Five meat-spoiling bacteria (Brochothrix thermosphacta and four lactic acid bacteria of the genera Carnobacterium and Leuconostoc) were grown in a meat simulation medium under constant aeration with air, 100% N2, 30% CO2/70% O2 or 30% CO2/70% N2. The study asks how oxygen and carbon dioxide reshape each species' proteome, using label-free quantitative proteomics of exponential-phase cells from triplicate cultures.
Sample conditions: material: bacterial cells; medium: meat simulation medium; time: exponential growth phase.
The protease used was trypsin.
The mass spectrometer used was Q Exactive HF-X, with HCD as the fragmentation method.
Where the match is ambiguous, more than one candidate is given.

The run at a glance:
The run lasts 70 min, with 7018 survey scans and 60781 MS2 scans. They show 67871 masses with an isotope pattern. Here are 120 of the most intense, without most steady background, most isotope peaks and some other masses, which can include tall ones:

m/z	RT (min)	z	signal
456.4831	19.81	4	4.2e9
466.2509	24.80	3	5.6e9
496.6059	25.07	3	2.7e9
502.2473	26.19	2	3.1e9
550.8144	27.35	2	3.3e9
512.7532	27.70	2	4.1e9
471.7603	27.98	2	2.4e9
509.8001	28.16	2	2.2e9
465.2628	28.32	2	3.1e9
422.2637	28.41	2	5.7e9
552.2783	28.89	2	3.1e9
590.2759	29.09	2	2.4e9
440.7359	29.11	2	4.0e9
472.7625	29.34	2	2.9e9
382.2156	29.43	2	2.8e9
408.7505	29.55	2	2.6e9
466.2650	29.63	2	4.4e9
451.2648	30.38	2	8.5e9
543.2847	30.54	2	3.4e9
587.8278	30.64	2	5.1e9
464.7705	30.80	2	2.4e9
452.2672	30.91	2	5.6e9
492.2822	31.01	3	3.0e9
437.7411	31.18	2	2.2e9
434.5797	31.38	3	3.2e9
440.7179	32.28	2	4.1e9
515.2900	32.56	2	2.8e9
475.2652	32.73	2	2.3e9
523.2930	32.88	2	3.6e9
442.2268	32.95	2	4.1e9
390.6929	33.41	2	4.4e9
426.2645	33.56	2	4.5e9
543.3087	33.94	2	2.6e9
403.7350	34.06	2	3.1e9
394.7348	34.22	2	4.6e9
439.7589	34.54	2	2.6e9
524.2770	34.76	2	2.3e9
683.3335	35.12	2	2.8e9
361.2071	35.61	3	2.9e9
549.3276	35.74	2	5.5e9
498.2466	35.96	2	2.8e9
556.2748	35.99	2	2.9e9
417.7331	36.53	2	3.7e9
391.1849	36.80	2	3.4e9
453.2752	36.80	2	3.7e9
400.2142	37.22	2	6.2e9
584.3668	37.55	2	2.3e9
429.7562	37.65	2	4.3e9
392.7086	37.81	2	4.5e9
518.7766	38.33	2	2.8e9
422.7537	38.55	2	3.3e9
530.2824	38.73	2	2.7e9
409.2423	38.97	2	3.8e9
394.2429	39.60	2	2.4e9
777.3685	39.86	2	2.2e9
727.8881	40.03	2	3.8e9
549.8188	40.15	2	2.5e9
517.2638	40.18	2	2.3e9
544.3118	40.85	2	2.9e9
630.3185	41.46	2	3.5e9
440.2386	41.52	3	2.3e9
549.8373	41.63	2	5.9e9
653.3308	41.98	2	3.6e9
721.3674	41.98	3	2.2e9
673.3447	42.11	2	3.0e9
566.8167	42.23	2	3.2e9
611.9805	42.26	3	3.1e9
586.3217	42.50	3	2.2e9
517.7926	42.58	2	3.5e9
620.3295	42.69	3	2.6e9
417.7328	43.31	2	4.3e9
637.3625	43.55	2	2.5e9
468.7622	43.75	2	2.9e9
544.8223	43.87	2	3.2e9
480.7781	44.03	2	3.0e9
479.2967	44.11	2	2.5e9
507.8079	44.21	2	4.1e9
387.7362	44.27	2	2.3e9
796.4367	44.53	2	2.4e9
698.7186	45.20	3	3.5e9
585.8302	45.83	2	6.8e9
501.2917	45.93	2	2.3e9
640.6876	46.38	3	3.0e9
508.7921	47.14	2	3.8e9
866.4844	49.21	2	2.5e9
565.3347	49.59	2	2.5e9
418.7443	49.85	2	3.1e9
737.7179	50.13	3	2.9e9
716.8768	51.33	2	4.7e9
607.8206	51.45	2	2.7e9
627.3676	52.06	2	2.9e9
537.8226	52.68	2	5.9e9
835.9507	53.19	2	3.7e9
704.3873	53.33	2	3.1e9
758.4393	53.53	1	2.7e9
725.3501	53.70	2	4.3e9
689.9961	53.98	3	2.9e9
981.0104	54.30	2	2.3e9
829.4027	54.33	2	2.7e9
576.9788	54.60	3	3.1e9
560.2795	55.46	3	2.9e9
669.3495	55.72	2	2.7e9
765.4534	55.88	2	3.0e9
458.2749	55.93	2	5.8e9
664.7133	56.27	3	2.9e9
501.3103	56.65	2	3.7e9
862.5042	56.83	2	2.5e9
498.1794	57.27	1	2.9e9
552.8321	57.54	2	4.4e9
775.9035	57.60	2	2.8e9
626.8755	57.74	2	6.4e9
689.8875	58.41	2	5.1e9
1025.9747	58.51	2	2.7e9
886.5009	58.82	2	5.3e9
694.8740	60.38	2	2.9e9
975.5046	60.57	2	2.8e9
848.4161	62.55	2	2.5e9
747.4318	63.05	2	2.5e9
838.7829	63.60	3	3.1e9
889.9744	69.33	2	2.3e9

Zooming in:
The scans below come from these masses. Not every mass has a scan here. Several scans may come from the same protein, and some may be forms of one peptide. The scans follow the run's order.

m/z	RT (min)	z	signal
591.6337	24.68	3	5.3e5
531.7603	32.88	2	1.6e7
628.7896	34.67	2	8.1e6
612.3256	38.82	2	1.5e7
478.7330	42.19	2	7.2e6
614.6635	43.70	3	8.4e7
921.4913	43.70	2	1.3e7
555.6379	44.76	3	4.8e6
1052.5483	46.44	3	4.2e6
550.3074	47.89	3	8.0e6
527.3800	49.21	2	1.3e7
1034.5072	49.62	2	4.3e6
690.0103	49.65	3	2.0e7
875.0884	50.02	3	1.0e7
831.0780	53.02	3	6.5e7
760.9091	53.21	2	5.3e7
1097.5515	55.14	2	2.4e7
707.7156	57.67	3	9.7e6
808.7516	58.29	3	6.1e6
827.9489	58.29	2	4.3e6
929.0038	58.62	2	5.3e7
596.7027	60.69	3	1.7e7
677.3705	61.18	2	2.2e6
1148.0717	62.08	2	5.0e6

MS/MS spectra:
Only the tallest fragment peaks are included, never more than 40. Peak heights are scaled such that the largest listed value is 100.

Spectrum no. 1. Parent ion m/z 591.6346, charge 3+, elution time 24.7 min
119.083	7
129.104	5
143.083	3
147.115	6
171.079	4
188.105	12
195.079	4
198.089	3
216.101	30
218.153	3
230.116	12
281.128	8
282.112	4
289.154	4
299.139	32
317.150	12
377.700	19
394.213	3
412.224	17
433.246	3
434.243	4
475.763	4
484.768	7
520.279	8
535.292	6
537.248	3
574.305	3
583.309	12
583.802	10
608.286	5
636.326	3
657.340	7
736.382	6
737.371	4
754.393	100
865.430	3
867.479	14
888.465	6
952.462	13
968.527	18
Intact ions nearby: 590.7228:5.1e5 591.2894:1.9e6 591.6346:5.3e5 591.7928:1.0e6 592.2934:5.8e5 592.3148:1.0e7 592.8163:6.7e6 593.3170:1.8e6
Assigned peaks: {"147.115": "y1", "129.104": "y1-18", "216.101": "a2"}
Best hit: QDPSHKKEYQANAQK at M+1
Estimated probability: 0.35
Other contenders: EMSALYWRKMMQAK, 0.20; QDPSHKKEYQAN(+0.98)AQK, 0.05
Source protein: Zinc ABC transporter substrate-binding protein (KII88_05025, A0AB35FZF7), if the peptide is right

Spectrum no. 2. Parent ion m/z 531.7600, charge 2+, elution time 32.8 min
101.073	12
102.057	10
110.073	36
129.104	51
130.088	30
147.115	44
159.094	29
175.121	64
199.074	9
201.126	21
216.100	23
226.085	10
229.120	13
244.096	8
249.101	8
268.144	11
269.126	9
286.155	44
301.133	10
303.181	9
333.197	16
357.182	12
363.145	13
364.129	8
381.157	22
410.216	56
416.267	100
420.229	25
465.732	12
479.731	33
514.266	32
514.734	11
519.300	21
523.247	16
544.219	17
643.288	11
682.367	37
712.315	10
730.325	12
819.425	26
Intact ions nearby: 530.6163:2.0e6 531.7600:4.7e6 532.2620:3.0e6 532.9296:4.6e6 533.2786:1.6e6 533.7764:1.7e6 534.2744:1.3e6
Assigned peaks: {"147.115": "y1", "333.197": "y2", "420.229": "y3", "519.300": "y4", "682.367": "y5", "819.425": "y6", "410.216": "y6^2+", "244.096": "b2", "381.157": "b3", "544.219": "b4", "643.288": "b5", "730.325": "b6", "129.104": "y1-18", "130.088": "y1-17", "465.732": "y7-18^2+", "226.085": "b2-18", "363.145": "b3-18", "364.129": "b3-17", "712.315": "b6-18", "216.100": "a2", "523.247": "p-17^2+", "301.133": "int(HY)", "102.057": "imm(E)", "110.073": "imm(H)", "159.094": "imm(W)"}
Best hit: NEHYVSWK
Estimated probability: 0.99
Other contenders: none in contention
Source protein: Zinc ABC transporter substrate-binding protein (KII88_05025, A0AB35FZF7)

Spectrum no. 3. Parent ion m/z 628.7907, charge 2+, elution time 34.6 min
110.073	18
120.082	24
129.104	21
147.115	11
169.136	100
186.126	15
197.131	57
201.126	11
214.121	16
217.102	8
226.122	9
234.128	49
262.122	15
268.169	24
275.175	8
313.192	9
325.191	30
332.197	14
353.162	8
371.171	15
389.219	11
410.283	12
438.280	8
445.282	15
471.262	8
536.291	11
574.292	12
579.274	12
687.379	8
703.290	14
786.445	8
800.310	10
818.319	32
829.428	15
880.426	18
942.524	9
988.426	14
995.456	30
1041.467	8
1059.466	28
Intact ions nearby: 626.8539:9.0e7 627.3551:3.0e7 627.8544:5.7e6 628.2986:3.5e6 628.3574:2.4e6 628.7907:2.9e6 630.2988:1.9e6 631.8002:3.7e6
Assigned peaks: {"147.115": "y1", "275.175": "y2", "389.219": "y3", "536.291": "y4", "880.426": "y7", "995.456": "y8", "262.122": "b2", "129.104": "y1-18", "234.128": "a2", "120.082": "imm(F)"}
Best hit: NFDSEQFNQK
Estimated probability: 0.99
Other contenders: none in contention
Source protein: GGDEF domain-containing protein (C122C_1661, A0ABM9V7M5)

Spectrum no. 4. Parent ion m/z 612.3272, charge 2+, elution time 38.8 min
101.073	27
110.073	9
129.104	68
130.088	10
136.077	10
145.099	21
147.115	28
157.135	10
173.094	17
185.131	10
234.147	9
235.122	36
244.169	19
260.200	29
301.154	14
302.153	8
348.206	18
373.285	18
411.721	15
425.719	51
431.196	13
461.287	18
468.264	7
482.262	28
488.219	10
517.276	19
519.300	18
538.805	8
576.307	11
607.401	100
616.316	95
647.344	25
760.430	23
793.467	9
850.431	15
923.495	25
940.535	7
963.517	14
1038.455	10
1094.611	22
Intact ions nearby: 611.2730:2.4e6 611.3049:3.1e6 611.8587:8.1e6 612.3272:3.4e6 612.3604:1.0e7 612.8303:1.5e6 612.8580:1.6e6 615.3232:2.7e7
Assigned peaks: {"147.115": "y1", "234.147": "y2", "576.307": "y5", "647.344": "y6", "760.430": "y7", "923.495": "y8", "173.094": "b2", "301.154": "b3", "129.104": "y1-18", "130.088": "y1-17", "517.276": "y9-18^2+", "145.099": "a2", "101.073": "imm(Q)", "136.077": "imm(Y)"}
Best hit: TAQYLADNLSK
Estimated probability: 0.99
Other contenders: none in contention
Source protein: Zinc ABC transporter substrate-binding protein (KII88_05025, A0AB35FZF7)
Another precursor seems to contribute: KGPFADPHLLK (2+, m/z 611.86): y2 260.200, y3 373.285, y5 607.401, b6 616.316, y7 793.467, b8 850.431, y8 940.535, b9 963.517, y10 1094.611

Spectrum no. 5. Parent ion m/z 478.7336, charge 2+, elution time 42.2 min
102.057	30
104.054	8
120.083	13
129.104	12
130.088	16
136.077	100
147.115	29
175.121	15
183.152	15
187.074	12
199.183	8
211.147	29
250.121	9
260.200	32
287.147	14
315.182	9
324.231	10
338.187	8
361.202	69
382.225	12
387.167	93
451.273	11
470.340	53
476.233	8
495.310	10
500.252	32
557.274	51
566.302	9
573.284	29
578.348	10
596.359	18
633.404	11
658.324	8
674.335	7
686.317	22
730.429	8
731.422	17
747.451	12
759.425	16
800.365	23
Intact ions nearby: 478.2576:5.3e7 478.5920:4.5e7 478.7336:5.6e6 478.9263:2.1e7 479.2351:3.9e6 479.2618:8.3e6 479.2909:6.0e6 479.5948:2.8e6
Assigned peaks: {"175.121": "y1", "338.187": "y2", "451.273": "y3", "566.302": "y4", "102.057": "a1", "120.083": "imm(F)", "136.077": "imm(Y)"}
Best hit: ENFDLYR
Estimated probability: 0.98
Other contenders: none in contention
Source protein: GGDEF domain-containing protein (C122C_1661, A0ABM9V7M5)

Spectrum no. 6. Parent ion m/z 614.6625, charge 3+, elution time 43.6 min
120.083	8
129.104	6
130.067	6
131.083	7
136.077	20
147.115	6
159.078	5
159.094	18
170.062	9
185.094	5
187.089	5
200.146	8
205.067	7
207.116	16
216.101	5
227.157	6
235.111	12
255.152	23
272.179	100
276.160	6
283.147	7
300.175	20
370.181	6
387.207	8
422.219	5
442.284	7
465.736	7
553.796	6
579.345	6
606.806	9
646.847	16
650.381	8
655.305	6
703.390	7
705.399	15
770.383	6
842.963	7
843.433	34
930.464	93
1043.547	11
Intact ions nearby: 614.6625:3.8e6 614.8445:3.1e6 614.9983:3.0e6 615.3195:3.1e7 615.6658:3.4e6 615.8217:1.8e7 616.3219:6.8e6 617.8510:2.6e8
Assigned peaks: {"442.284": "y4", "579.345": "y5", "650.381": "y6", "553.796": "y10^2+", "646.847": "y12^2+", "703.390": "y13^2+", "235.111": "b2", "207.116": "a2", "136.077": "imm(Y)"}
Best hit: YATTISVNNEVAHGLPR
Estimated probability: 0.90
Other contenders: none in contention
Source protein: Methionine aminopeptidase (map, A0AB35FX48)

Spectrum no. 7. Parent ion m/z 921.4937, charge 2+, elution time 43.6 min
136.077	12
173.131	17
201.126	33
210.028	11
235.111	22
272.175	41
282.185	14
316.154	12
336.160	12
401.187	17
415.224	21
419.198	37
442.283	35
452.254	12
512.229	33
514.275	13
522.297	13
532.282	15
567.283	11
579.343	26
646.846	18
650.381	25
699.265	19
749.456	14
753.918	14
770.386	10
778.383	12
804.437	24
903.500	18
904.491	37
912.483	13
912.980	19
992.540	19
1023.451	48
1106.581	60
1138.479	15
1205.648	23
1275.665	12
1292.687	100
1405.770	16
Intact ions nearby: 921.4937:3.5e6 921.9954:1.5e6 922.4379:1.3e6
Same neutral mass as scan 6, in a different charge state and at about the same time. Recurring here: scan 6's b2, y4, y5, y6 and y12^2+.
Assigned peaks: {"272.175": "y2", "442.283": "y4", "579.343": "y5", "650.381": "y6", "749.456": "y7", "992.540": "y9", "1106.581": "y10", "1205.648": "y11", "1292.687": "y12", "646.846": "y12^2+", "1405.770": "y13", "753.918": "y14^2+", "804.437": "y15^2+", "235.111": "b2", "336.160": "b3", "1275.665": "y12-17", "419.198": "b4-18", "532.282": "b5-18", "912.483": "p-18^2+", "912.980": "p-17^2+", "173.131": "int(IS-28)", "201.126": "int(IS)", "136.077": "imm(Y)"}
Best hit: YATTISVNNEVAHGLPR
Estimated probability: 0.99
Other contenders: none in contention
Source protein: Methionine aminopeptidase (map, A0AB35FX48)

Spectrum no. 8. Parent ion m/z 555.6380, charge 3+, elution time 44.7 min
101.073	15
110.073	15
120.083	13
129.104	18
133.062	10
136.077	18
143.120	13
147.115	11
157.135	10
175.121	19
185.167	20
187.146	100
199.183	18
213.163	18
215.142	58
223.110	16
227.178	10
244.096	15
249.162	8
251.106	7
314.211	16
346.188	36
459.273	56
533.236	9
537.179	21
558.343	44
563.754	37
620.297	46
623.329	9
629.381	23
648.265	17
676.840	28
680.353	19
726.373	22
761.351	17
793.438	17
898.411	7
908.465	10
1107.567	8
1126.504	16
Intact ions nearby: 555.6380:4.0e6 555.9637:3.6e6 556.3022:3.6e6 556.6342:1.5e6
Assigned peaks: {"175.121": "y1", "346.188": "y3", "459.273": "y4", "558.343": "y5", "629.381": "y6", "623.329": "b5", "680.353": "b6", "793.438": "b7", "908.465": "b8", "1107.567": "b10", "101.073": "imm(Q)", "136.077": "imm(Y)"}
Best hit: KAM(+15.99)YLGIDQAVIGNR
Estimated probability: 0.99
Other contenders: none in contention
Source protein: Methionine aminopeptidase (map, A0AB35FX48)
Another precursor seems to contribute: TLVLIGNGHIDENDR (3+, m/z 555.96): b2 215.142, b3 314.211, y4 533.236, y5 648.265, y6 761.351, y7 898.411, y10 1126.504

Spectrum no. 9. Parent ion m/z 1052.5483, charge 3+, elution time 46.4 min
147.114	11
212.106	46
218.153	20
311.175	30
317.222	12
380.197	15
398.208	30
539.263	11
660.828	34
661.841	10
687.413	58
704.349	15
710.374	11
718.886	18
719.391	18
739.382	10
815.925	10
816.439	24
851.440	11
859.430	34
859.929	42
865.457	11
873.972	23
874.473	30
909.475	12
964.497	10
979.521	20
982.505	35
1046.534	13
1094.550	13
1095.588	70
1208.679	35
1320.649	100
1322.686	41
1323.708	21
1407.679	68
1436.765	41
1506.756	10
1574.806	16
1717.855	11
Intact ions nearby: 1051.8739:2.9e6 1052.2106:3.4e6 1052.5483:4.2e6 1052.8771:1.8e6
Assigned peaks: {"147.114": "y1", "218.153": "y2", "317.222": "y3", "687.413": "y7", "979.521": "y9", "1094.550": "y10", "1320.649": "y12", "660.828": "y12^2+", "1407.679": "y13", "704.349": "y13^2+", "1506.756": "y14", "1717.855": "y16", "859.430": "y16^2+", "739.382": "b8", "982.505": "b11", "1095.588": "b12", "1208.679": "b13", "1436.765": "b15", "718.886": "b15^2+", "873.972": "b18^2+", "539.263": "y10-17^2+", "964.497": "b11-18", "710.374": "b15-17^2+", "815.925": "b17-17^2+", "865.457": "b18-17^2+", "212.106": "int(NP)", "311.175": "int(PNV)", "398.208": "int(PNVS)", "719.391": "b15^2+ M+1", "859.929": "y16^2+ M+1", "874.473": "b18^2+ M+1"}
Best hit: TVVGSHGTATAIINNPNVSPEDYEPTTAVAK at M+2
Estimated probability: 0.99
Other contenders: none in contention
Source protein: Zinc ABC transporter substrate-binding protein (KII88_05025, A0AB35FZF7)

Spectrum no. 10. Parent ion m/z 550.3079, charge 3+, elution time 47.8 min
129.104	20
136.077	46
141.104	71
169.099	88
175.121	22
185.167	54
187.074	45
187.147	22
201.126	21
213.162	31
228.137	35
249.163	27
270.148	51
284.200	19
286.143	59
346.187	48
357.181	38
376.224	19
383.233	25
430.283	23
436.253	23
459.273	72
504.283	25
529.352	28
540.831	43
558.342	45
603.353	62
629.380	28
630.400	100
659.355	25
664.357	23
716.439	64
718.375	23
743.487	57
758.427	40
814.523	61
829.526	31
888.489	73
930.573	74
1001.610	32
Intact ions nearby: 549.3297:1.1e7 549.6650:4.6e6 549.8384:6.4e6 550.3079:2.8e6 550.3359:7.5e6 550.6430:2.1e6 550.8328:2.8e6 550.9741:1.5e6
Against scan 8, the neutral mass is about 15.99 Da lighter. Shared peaks include that scan's y1, y3, y4, y5 and y6. Moved by the same mass: scan 8's b6 to 664.357.
Assigned peaks: {"175.121": "y1", "346.187": "y3", "459.273": "y4", "558.342": "y5", "629.380": "y6", "664.357": "b6", "136.077": "imm(Y)"}
Best hit: KAMYLGIDQAVIGNR
Estimated probability: 0.90
Other contenders: none in contention
Source protein: Methionine aminopeptidase (map, A0AB35FX48)

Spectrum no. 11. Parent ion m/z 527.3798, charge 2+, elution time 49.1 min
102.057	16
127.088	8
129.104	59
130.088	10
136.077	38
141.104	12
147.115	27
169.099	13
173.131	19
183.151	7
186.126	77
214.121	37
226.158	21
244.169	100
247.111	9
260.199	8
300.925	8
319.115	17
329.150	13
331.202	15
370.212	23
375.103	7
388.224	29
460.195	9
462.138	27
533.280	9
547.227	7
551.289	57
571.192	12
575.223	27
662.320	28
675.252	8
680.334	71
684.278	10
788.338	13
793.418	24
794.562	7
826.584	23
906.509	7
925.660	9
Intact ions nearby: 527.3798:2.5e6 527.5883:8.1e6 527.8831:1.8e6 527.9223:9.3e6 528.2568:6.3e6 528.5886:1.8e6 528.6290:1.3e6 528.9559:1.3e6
Assigned peaks: {"147.115": "y1", "260.199": "y2", "826.584": "y7", "925.660": "y8", "794.562": "b7", "129.104": "y1-18", "130.088": "y1-17", "226.158": "b4-18^2+"}
Best hit: KVLQLVILK
Estimated probability: 0.90
Other contenders: none in contention
Source protein: Class I SAM-dependent methyltransferase (KII88_02325, A0AB35FY10)

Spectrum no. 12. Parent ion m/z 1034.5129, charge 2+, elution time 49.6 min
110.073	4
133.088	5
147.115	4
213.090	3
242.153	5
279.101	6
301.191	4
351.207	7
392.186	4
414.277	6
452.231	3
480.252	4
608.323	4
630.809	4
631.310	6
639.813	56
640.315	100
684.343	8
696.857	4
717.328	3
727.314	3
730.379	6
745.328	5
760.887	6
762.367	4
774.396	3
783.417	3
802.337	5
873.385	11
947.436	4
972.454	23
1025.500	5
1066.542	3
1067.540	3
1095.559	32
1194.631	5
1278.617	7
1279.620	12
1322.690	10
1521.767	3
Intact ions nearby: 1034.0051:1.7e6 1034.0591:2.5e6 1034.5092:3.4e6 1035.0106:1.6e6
Assigned peaks: {"147.115": "y1", "351.207": "y3", "480.252": "y4", "684.343": "y6", "783.417": "y7", "1095.559": "y10", "1194.631": "y11", "1322.690": "y13", "730.379": "y14^2+", "279.101": "b2", "392.186": "b3", "745.328": "b6", "873.385": "b8", "972.454": "b9", "727.314": "b6-18", "717.328": "a6", "1025.500": "p-17^2+", "110.073": "imm(H)"}
Best hit: DYIESHGAVPSQVGFEGFK at M+1
Estimated probability: 0.99
Other contenders: none in contention
Source protein: Methionine aminopeptidase (map, A0AB35FX48)

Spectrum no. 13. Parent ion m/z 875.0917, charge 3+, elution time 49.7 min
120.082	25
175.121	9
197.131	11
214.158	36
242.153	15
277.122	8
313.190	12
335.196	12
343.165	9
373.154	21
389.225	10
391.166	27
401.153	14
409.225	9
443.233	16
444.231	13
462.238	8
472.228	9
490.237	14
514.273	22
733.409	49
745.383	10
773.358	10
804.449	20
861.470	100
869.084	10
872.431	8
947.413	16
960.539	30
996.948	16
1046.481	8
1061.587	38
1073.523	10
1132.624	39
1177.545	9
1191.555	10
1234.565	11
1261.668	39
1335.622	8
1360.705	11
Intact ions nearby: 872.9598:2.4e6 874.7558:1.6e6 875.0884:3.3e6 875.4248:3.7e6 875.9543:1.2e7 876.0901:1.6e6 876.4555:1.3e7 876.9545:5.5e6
Assigned peaks: no ion series assigned
Best hit: unidentified

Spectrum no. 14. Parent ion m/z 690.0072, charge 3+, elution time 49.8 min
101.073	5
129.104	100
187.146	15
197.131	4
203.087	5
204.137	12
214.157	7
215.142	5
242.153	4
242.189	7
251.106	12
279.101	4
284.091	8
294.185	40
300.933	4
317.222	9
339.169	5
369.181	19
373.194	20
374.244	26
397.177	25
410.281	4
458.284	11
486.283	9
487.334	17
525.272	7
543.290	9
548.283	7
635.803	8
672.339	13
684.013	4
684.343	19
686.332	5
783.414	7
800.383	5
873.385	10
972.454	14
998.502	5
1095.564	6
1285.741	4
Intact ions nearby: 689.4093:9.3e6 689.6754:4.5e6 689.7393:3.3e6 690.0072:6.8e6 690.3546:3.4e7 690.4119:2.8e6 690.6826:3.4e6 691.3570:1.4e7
Assigned peaks: {"294.185": "y2", "684.343": "y6", "783.414": "y7", "998.502": "y9", "1095.564": "y10", "548.283": "y10^2+", "279.101": "b2", "873.385": "b8", "972.454": "b9", "129.104": "y1-18", "251.106": "a2", "101.073": "imm(Q)"}
Best hit: DYIESHGAVPSQVGFEGFK at M+1
Estimated probability: 0.90
Other contenders: none in contention
Source protein: Methionine aminopeptidase (map, A0AB35FX48)

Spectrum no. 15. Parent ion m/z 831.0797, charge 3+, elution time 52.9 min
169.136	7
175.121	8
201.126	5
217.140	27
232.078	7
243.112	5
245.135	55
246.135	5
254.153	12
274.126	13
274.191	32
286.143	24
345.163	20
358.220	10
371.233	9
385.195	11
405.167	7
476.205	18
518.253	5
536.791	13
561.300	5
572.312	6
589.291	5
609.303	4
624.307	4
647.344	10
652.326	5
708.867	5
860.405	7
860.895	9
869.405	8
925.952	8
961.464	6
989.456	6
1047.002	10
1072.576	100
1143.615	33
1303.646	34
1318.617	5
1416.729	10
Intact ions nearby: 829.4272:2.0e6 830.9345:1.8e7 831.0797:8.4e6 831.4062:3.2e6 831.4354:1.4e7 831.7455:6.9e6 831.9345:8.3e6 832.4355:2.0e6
Assigned peaks: {"175.121": "y1", "274.191": "y2", "609.303": "y5", "860.405": "y7", "989.456": "y8", "1318.617": "y11", "869.405": "y14^2+", "925.952": "y15^2+", "961.464": "y16^2+", "1047.002": "y18^2+", "286.143": "b3", "860.895": "y14-17^2+", "624.307": "b7-17", "243.112": "int(GNA)"}
Best hit: IGDIGNAIQQYTEVENHYGDVR
Estimated probability: 0.99
Other contenders: none in contention
Source protein: Methionine aminopeptidase (map, A0AB35FX48)

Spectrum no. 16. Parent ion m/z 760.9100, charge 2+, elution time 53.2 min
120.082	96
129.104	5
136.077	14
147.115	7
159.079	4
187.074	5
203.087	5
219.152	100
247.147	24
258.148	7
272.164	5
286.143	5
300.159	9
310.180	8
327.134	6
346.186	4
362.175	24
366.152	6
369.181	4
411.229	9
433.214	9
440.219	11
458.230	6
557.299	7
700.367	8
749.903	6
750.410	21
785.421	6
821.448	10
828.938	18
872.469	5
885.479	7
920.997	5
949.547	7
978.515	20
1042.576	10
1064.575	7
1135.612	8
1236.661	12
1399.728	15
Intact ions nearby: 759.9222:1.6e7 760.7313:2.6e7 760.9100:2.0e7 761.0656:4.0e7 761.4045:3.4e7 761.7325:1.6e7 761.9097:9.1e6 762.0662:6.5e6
Assigned peaks: {"346.186": "y3", "872.469": "y8", "1042.576": "y10", "203.087": "b2", "366.152": "b3", "136.077": "imm(Y)"}
Best hit: AMYLGIDQAVIGNR
Estimated probability: 0.90
Other contenders: none in contention
Source protein: Methionine aminopeptidase (map, A0AB35FX48)

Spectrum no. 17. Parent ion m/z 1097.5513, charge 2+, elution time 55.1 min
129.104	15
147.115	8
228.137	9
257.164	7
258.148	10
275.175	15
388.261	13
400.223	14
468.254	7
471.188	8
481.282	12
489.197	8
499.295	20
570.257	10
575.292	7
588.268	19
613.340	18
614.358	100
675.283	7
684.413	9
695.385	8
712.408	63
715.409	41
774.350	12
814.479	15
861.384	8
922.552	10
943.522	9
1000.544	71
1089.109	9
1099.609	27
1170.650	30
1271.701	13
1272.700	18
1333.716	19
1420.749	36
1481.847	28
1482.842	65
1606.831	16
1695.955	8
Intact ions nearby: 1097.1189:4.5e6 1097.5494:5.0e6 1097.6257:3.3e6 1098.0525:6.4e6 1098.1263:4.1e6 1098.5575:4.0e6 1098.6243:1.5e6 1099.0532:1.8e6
Assigned peaks: {"147.115": "y1", "275.175": "y2", "388.261": "y3", "614.358": "y5", "715.409": "y6", "814.479": "y7", "943.522": "y8", "1000.544": "y9", "1099.609": "y10", "1170.650": "y11", "1333.716": "y12", "1420.749": "y13", "1606.831": "y14", "228.137": "b3", "588.268": "b7", "774.350": "b8", "861.384": "b9", "129.104": "y1-18", "257.164": "y2-18", "258.148": "y2-17", "499.295": "y4-18", "570.257": "b7-18", "468.254": "int(PEIQ)"}
Best hit: GAVSDSAWSYAVGEVTPEIQK
Estimated probability: 0.99
Other contenders: none in contention
Source protein: Methionine aminopeptidase (map, A0AB35FX48)
Another precursor seems to contribute: VGDKVNVPLPSGDNISVEILK (2+, m/z 1097.12): b4 400.223, b6 613.340, b7 712.408, b9 922.552, y12 1271.701, y14 1481.847

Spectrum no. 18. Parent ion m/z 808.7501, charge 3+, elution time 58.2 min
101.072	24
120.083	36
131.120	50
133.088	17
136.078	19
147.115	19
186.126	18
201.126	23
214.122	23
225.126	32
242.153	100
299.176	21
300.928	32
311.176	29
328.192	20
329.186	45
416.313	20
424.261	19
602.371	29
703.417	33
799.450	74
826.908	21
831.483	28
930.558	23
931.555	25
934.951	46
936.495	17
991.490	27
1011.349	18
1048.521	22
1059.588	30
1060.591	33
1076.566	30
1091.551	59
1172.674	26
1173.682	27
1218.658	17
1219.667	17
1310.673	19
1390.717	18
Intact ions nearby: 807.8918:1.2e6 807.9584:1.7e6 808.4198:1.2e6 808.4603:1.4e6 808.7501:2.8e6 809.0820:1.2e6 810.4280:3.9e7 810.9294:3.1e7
Assigned peaks: {"147.115": "y1", "602.371": "y5", "831.483": "y7", "1076.566": "y9", "1390.717": "y11", "826.908": "y13^2+", "934.951": "y15^2+", "991.490": "y16^2+", "1091.551": "y18^2+", "242.153": "b2", "329.186": "b3", "225.126": "b2-17", "311.176": "b3-18", "424.261": "b4-18", "201.126": "int(SL)", "101.072": "imm(Q)", "120.083": "imm(F)"}
Best hit: IQSLITDFDWQNMTQADLRK at M+1
Estimated probability: 0.99
Other contenders: none in contention
Source protein: Class I SAM-dependent methyltransferase (KII88_02325, A0AB35FY10)

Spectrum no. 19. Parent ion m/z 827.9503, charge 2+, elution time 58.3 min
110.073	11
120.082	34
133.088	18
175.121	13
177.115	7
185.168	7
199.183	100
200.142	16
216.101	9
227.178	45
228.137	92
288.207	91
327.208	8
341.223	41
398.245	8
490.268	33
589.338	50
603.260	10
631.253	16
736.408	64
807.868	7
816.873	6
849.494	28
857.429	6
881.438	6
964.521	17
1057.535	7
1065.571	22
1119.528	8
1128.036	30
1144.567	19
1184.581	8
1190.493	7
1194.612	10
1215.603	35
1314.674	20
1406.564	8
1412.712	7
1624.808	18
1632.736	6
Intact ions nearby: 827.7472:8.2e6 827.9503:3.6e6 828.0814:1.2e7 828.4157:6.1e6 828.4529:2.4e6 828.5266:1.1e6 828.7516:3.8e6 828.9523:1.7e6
Assigned peaks: {"1057.535": "y9", "1144.567": "y10", "1215.603": "y11", "1314.674": "y12", "228.137": "b2", "341.223": "b3", "200.142": "a2", "327.208": "int(NIV)", "398.245": "int(NIVA)", "120.082": "imm(F)"}
Best hit: INIVASTDFYAELAK
Estimated probability: 0.90
Other contenders: none in contention
Source protein: Zinc ABC transporter substrate-binding protein (KII88_05025, A0AB35FZF7)

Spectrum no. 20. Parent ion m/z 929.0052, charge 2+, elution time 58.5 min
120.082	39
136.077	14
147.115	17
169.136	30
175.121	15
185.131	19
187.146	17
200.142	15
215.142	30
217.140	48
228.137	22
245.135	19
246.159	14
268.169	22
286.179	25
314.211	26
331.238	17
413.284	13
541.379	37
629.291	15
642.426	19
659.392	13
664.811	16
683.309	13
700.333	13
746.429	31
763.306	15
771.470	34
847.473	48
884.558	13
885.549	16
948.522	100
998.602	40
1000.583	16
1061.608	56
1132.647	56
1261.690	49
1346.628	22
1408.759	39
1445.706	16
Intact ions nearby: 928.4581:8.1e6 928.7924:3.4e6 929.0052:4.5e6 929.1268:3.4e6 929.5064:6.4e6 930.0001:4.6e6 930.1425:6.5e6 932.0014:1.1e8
Assigned peaks: {"175.121": "y1", "246.159": "y2", "659.392": "y6", "746.429": "y7", "847.473": "y8", "948.522": "y9", "1061.608": "y10", "1132.647": "y11", "1261.690": "y12", "1408.759": "y13", "185.131": "b2", "286.179": "b3", "268.169": "b3-18", "187.146": "int(LT-28)", "215.142": "int(LT)", "120.082": "imm(F)", "136.077": "imm(Y)"}
Best hit: IATYFEALTTSTQALAR
Estimated probability: 0.99
Other contenders: none in contention
Source protein: Class I SAM-dependent methyltransferase (KII88_02325, A0AB35FY10)
Another precursor seems to contribute: IMSSAMHFM(+15.99)DQNDFINIETPILAK (3+, m/z 928.12): y1 147.115, b2 245.135, y3 331.238, y5 541.379, y6 642.426, y7 771.470, y8 884.558, y9 998.602

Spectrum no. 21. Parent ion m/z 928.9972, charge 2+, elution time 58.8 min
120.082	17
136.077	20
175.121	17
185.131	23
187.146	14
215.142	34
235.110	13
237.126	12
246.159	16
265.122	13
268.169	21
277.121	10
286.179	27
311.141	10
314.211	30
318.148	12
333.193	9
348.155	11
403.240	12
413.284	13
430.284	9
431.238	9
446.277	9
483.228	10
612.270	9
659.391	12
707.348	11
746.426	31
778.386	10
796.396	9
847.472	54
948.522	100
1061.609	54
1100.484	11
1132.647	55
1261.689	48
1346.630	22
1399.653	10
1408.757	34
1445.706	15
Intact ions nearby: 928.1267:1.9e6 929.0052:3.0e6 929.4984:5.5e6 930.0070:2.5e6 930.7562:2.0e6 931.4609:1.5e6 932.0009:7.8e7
Same precursor as scan 20 and at about the same time. The peaks in common include scan 20's y6, y7, y8, y9, y10, y11, y12 and y13.
Assigned peaks: {"175.121": "y1", "246.159": "y2", "430.284": "y4", "659.391": "y6", "746.426": "y7", "847.472": "y8", "948.522": "y9", "1061.609": "y10", "1132.647": "y11", "1261.689": "y12", "1408.757": "y13", "185.131": "b2", "286.179": "b3", "796.396": "b7", "268.169": "b3-18", "431.238": "b4-18", "707.348": "b6-18", "778.386": "b7-18", "187.146": "int(LT-28)", "215.142": "int(LT)", "237.126": "int(TY-28)", "265.122": "int(TY)", "277.121": "int(FE)", "311.141": "int(YF)", "483.228": "int(ATYF)", "120.082": "imm(F)", "136.077": "imm(Y)"}
Best hit: IATYFEALTTSTQALAR
Estimated probability: 0.90
Other contenders: none in contention
Source protein: Class I SAM-dependent methyltransferase (KII88_02325, A0AB35FY10)

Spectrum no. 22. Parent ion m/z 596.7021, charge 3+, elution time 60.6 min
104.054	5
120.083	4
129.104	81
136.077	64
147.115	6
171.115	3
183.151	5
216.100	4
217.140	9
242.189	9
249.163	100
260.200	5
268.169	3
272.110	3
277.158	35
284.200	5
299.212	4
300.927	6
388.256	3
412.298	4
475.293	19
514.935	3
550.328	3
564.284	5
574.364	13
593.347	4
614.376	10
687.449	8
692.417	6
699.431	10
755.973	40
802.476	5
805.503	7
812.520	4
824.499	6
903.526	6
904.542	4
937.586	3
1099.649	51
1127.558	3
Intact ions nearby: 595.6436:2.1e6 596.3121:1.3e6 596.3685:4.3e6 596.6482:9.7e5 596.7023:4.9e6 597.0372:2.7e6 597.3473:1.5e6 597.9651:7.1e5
Assigned peaks: {"147.115": "y1", "260.200": "y2", "388.256": "y3", "475.293": "y4", "574.364": "y5", "687.449": "y6", "802.476": "y7", "903.526": "y8", "1099.649": "y10", "550.328": "y10^2+", "614.376": "y11^2+", "699.431": "y13^2+", "755.973": "y14^2+", "812.520": "y15^2+", "277.158": "b2", "129.104": "y1-18", "242.189": "y2-18", "249.163": "a2", "171.115": "int(IG)", "216.100": "int(SQ)", "284.200": "int(IIG)", "299.212": "int(GLK)", "412.298": "int(IGLK)", "136.077": "imm(Y)"}
Best hit: YIIGLKPVTDLVSQLK at M+1
Estimated probability: 0.99
Other contenders: none in contention
Source protein: Zinc ABC transporter substrate-binding protein (KII88_05025, A0AB35FZF7)

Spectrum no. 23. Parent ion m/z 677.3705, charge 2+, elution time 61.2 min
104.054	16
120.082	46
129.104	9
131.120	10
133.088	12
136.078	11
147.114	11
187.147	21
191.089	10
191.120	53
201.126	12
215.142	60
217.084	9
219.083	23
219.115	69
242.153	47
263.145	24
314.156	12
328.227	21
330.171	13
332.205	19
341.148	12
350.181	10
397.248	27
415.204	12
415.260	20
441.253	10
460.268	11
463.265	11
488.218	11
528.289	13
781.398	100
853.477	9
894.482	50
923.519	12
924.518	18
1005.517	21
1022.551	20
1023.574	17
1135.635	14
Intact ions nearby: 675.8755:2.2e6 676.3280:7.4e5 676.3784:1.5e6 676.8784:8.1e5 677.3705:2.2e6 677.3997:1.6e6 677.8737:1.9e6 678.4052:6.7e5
Assigned peaks: {"147.114": "y1", "441.253": "y3", "781.398": "y6", "894.482": "y7", "1022.551": "y8", "1135.635": "y9", "219.115": "b2", "332.205": "b3", "129.104": "y1-18", "1005.517": "y8-17", "191.120": "a2", "242.153": "int(LQ)", "341.148": "int(PNE)", "488.218": "int(PNEF)", "120.082": "imm(F)"}
Best hit: AFLQLPNEFFK
Estimated probability: 0.99
Other contenders: none in contention
Source protein: Class I SAM-dependent methyltransferase (KII88_02325, A0AB35FY10)

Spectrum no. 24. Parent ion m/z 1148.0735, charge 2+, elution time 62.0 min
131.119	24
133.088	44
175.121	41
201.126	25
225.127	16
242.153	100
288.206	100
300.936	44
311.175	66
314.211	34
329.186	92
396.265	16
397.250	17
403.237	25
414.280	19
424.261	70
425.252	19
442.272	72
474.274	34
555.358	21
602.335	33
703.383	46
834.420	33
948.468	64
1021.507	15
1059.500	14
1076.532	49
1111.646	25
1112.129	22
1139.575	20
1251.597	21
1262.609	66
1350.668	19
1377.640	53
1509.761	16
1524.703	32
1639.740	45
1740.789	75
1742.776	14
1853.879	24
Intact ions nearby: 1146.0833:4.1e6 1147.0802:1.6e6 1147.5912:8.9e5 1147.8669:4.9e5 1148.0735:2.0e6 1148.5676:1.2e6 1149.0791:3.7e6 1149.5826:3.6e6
Assigned peaks: {"175.121": "y1", "288.206": "y2", "403.237": "y3", "474.274": "y4", "602.335": "y5", "703.383": "y6", "834.420": "y7", "948.468": "y8", "1076.532": "y9", "1262.609": "y10", "1377.640": "y11", "1524.703": "y12", "1639.740": "y13", "1740.789": "y14", "1853.879": "y15", "242.153": "b2", "329.186": "b3", "442.272": "b4", "555.358": "b5", "1059.500": "y9-17", "225.127": "b2-17", "311.175": "b3-18", "424.261": "b4-18", "414.280": "a4", "201.126": "int(SL)", "314.211": "int(SLI)"}
Best hit: IQSLITDFDWQNMTQADLR
Estimated probability: 0.99
Other contenders: none in contention
Source protein: Class I SAM-dependent methyltransferase (KII88_02325, A0AB35FY10)

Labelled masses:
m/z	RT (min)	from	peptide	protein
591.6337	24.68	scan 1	QDPSHKKEYQANAQK at M+1 (only a guess)	Zinc ABC transporter substrate-binding protein (A0AB35FZF7), if the peptide is right
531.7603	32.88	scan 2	NEHYVSWK	Zinc ABC transporter substrate-binding protein (A0AB35FZF7)
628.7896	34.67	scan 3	NFDSEQFNQK	GGDEF domain-containing protein (A0ABM9V7M5)
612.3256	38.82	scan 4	TAQYLADNLSK	Zinc ABC transporter substrate-binding protein (A0AB35FZF7)
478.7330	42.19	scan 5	ENFDLYR	GGDEF domain-containing protein (A0ABM9V7M5)
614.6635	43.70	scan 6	YATTISVNNEVAHGLPR	map
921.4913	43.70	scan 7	YATTISVNNEVAHGLPR	map
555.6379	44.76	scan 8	KAM(+15.99)YLGIDQAVIGNR	map
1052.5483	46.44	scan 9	TVVGSHGTATAIINNPNVSPEDYEPTTAVAK at M+2	Zinc ABC transporter substrate-binding protein (A0AB35FZF7)
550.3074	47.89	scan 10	KAMYLGIDQAVIGNR	map
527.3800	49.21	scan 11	KVLQLVILK	Class I SAM-dependent methyltransferase (A0AB35FY10)
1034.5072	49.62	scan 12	DYIESHGAVPSQVGFEGFK at M+1	map
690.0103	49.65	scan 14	DYIESHGAVPSQVGFEGFK at M+1	map
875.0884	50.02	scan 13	unknown	-
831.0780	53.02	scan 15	IGDIGNAIQQYTEVENHYGDVR	map
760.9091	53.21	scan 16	AMYLGIDQAVIGNR	map
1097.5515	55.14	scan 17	GAVSDSAWSYAVGEVTPEIQK	map
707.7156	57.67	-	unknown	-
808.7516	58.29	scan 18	IQSLITDFDWQNMTQADLRK at M+1	Class I SAM-dependent methyltransferase (A0AB35FY10)
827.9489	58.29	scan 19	INIVASTDFYAELAK	Zinc ABC transporter substrate-binding protein (A0AB35FZF7)
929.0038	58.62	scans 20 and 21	IATYFEALTTSTQALAR	Class I SAM-dependent methyltransferase (A0AB35FY10)
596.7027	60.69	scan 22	YIIGLKPVTDLVSQLK at M+1	Zinc ABC transporter substrate-binding protein (A0AB35FZF7)
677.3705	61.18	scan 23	AFLQLPNEFFK	Class I SAM-dependent methyltransferase (A0AB35FY10)
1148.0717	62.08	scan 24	IQSLITDFDWQNMTQADLR	Class I SAM-dependent methyltransferase (A0AB35FY10)

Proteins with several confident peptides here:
- Scans 2, 4, 9, 19 and 22: 5 peptides of Zinc ABC transporter substrate-binding protein (KII88_05025, A0AB35FZF7). These scans cover residues 33-78, 137-147, 163-178 and 274-281 of its 293 residues. Scan 1 may belong here too.
- Scans 3 and 5: 2 peptides of GGDEF domain-containing protein (C122C_1661, A0ABM9V7M5). These scans cover residues 218-227 and 273-279 of its 363 residues.
- Scans 6, 7, 8, 10, 12, 14, 15, 16 and 17: 6 peptides of Methionine aminopeptidase (map, A0AB35FX48). These scans cover residues 46-81, 102-122 and 129-165 of its 262 residues.
- Scans 11, 18, 20, 21, 23 and 24: 5 peptides of Class I SAM-dependent methyltransferase (KII88_02325, A0AB35FY10). These scans cover residues 6-22, 59-86 and 270-280 of its 336 residues.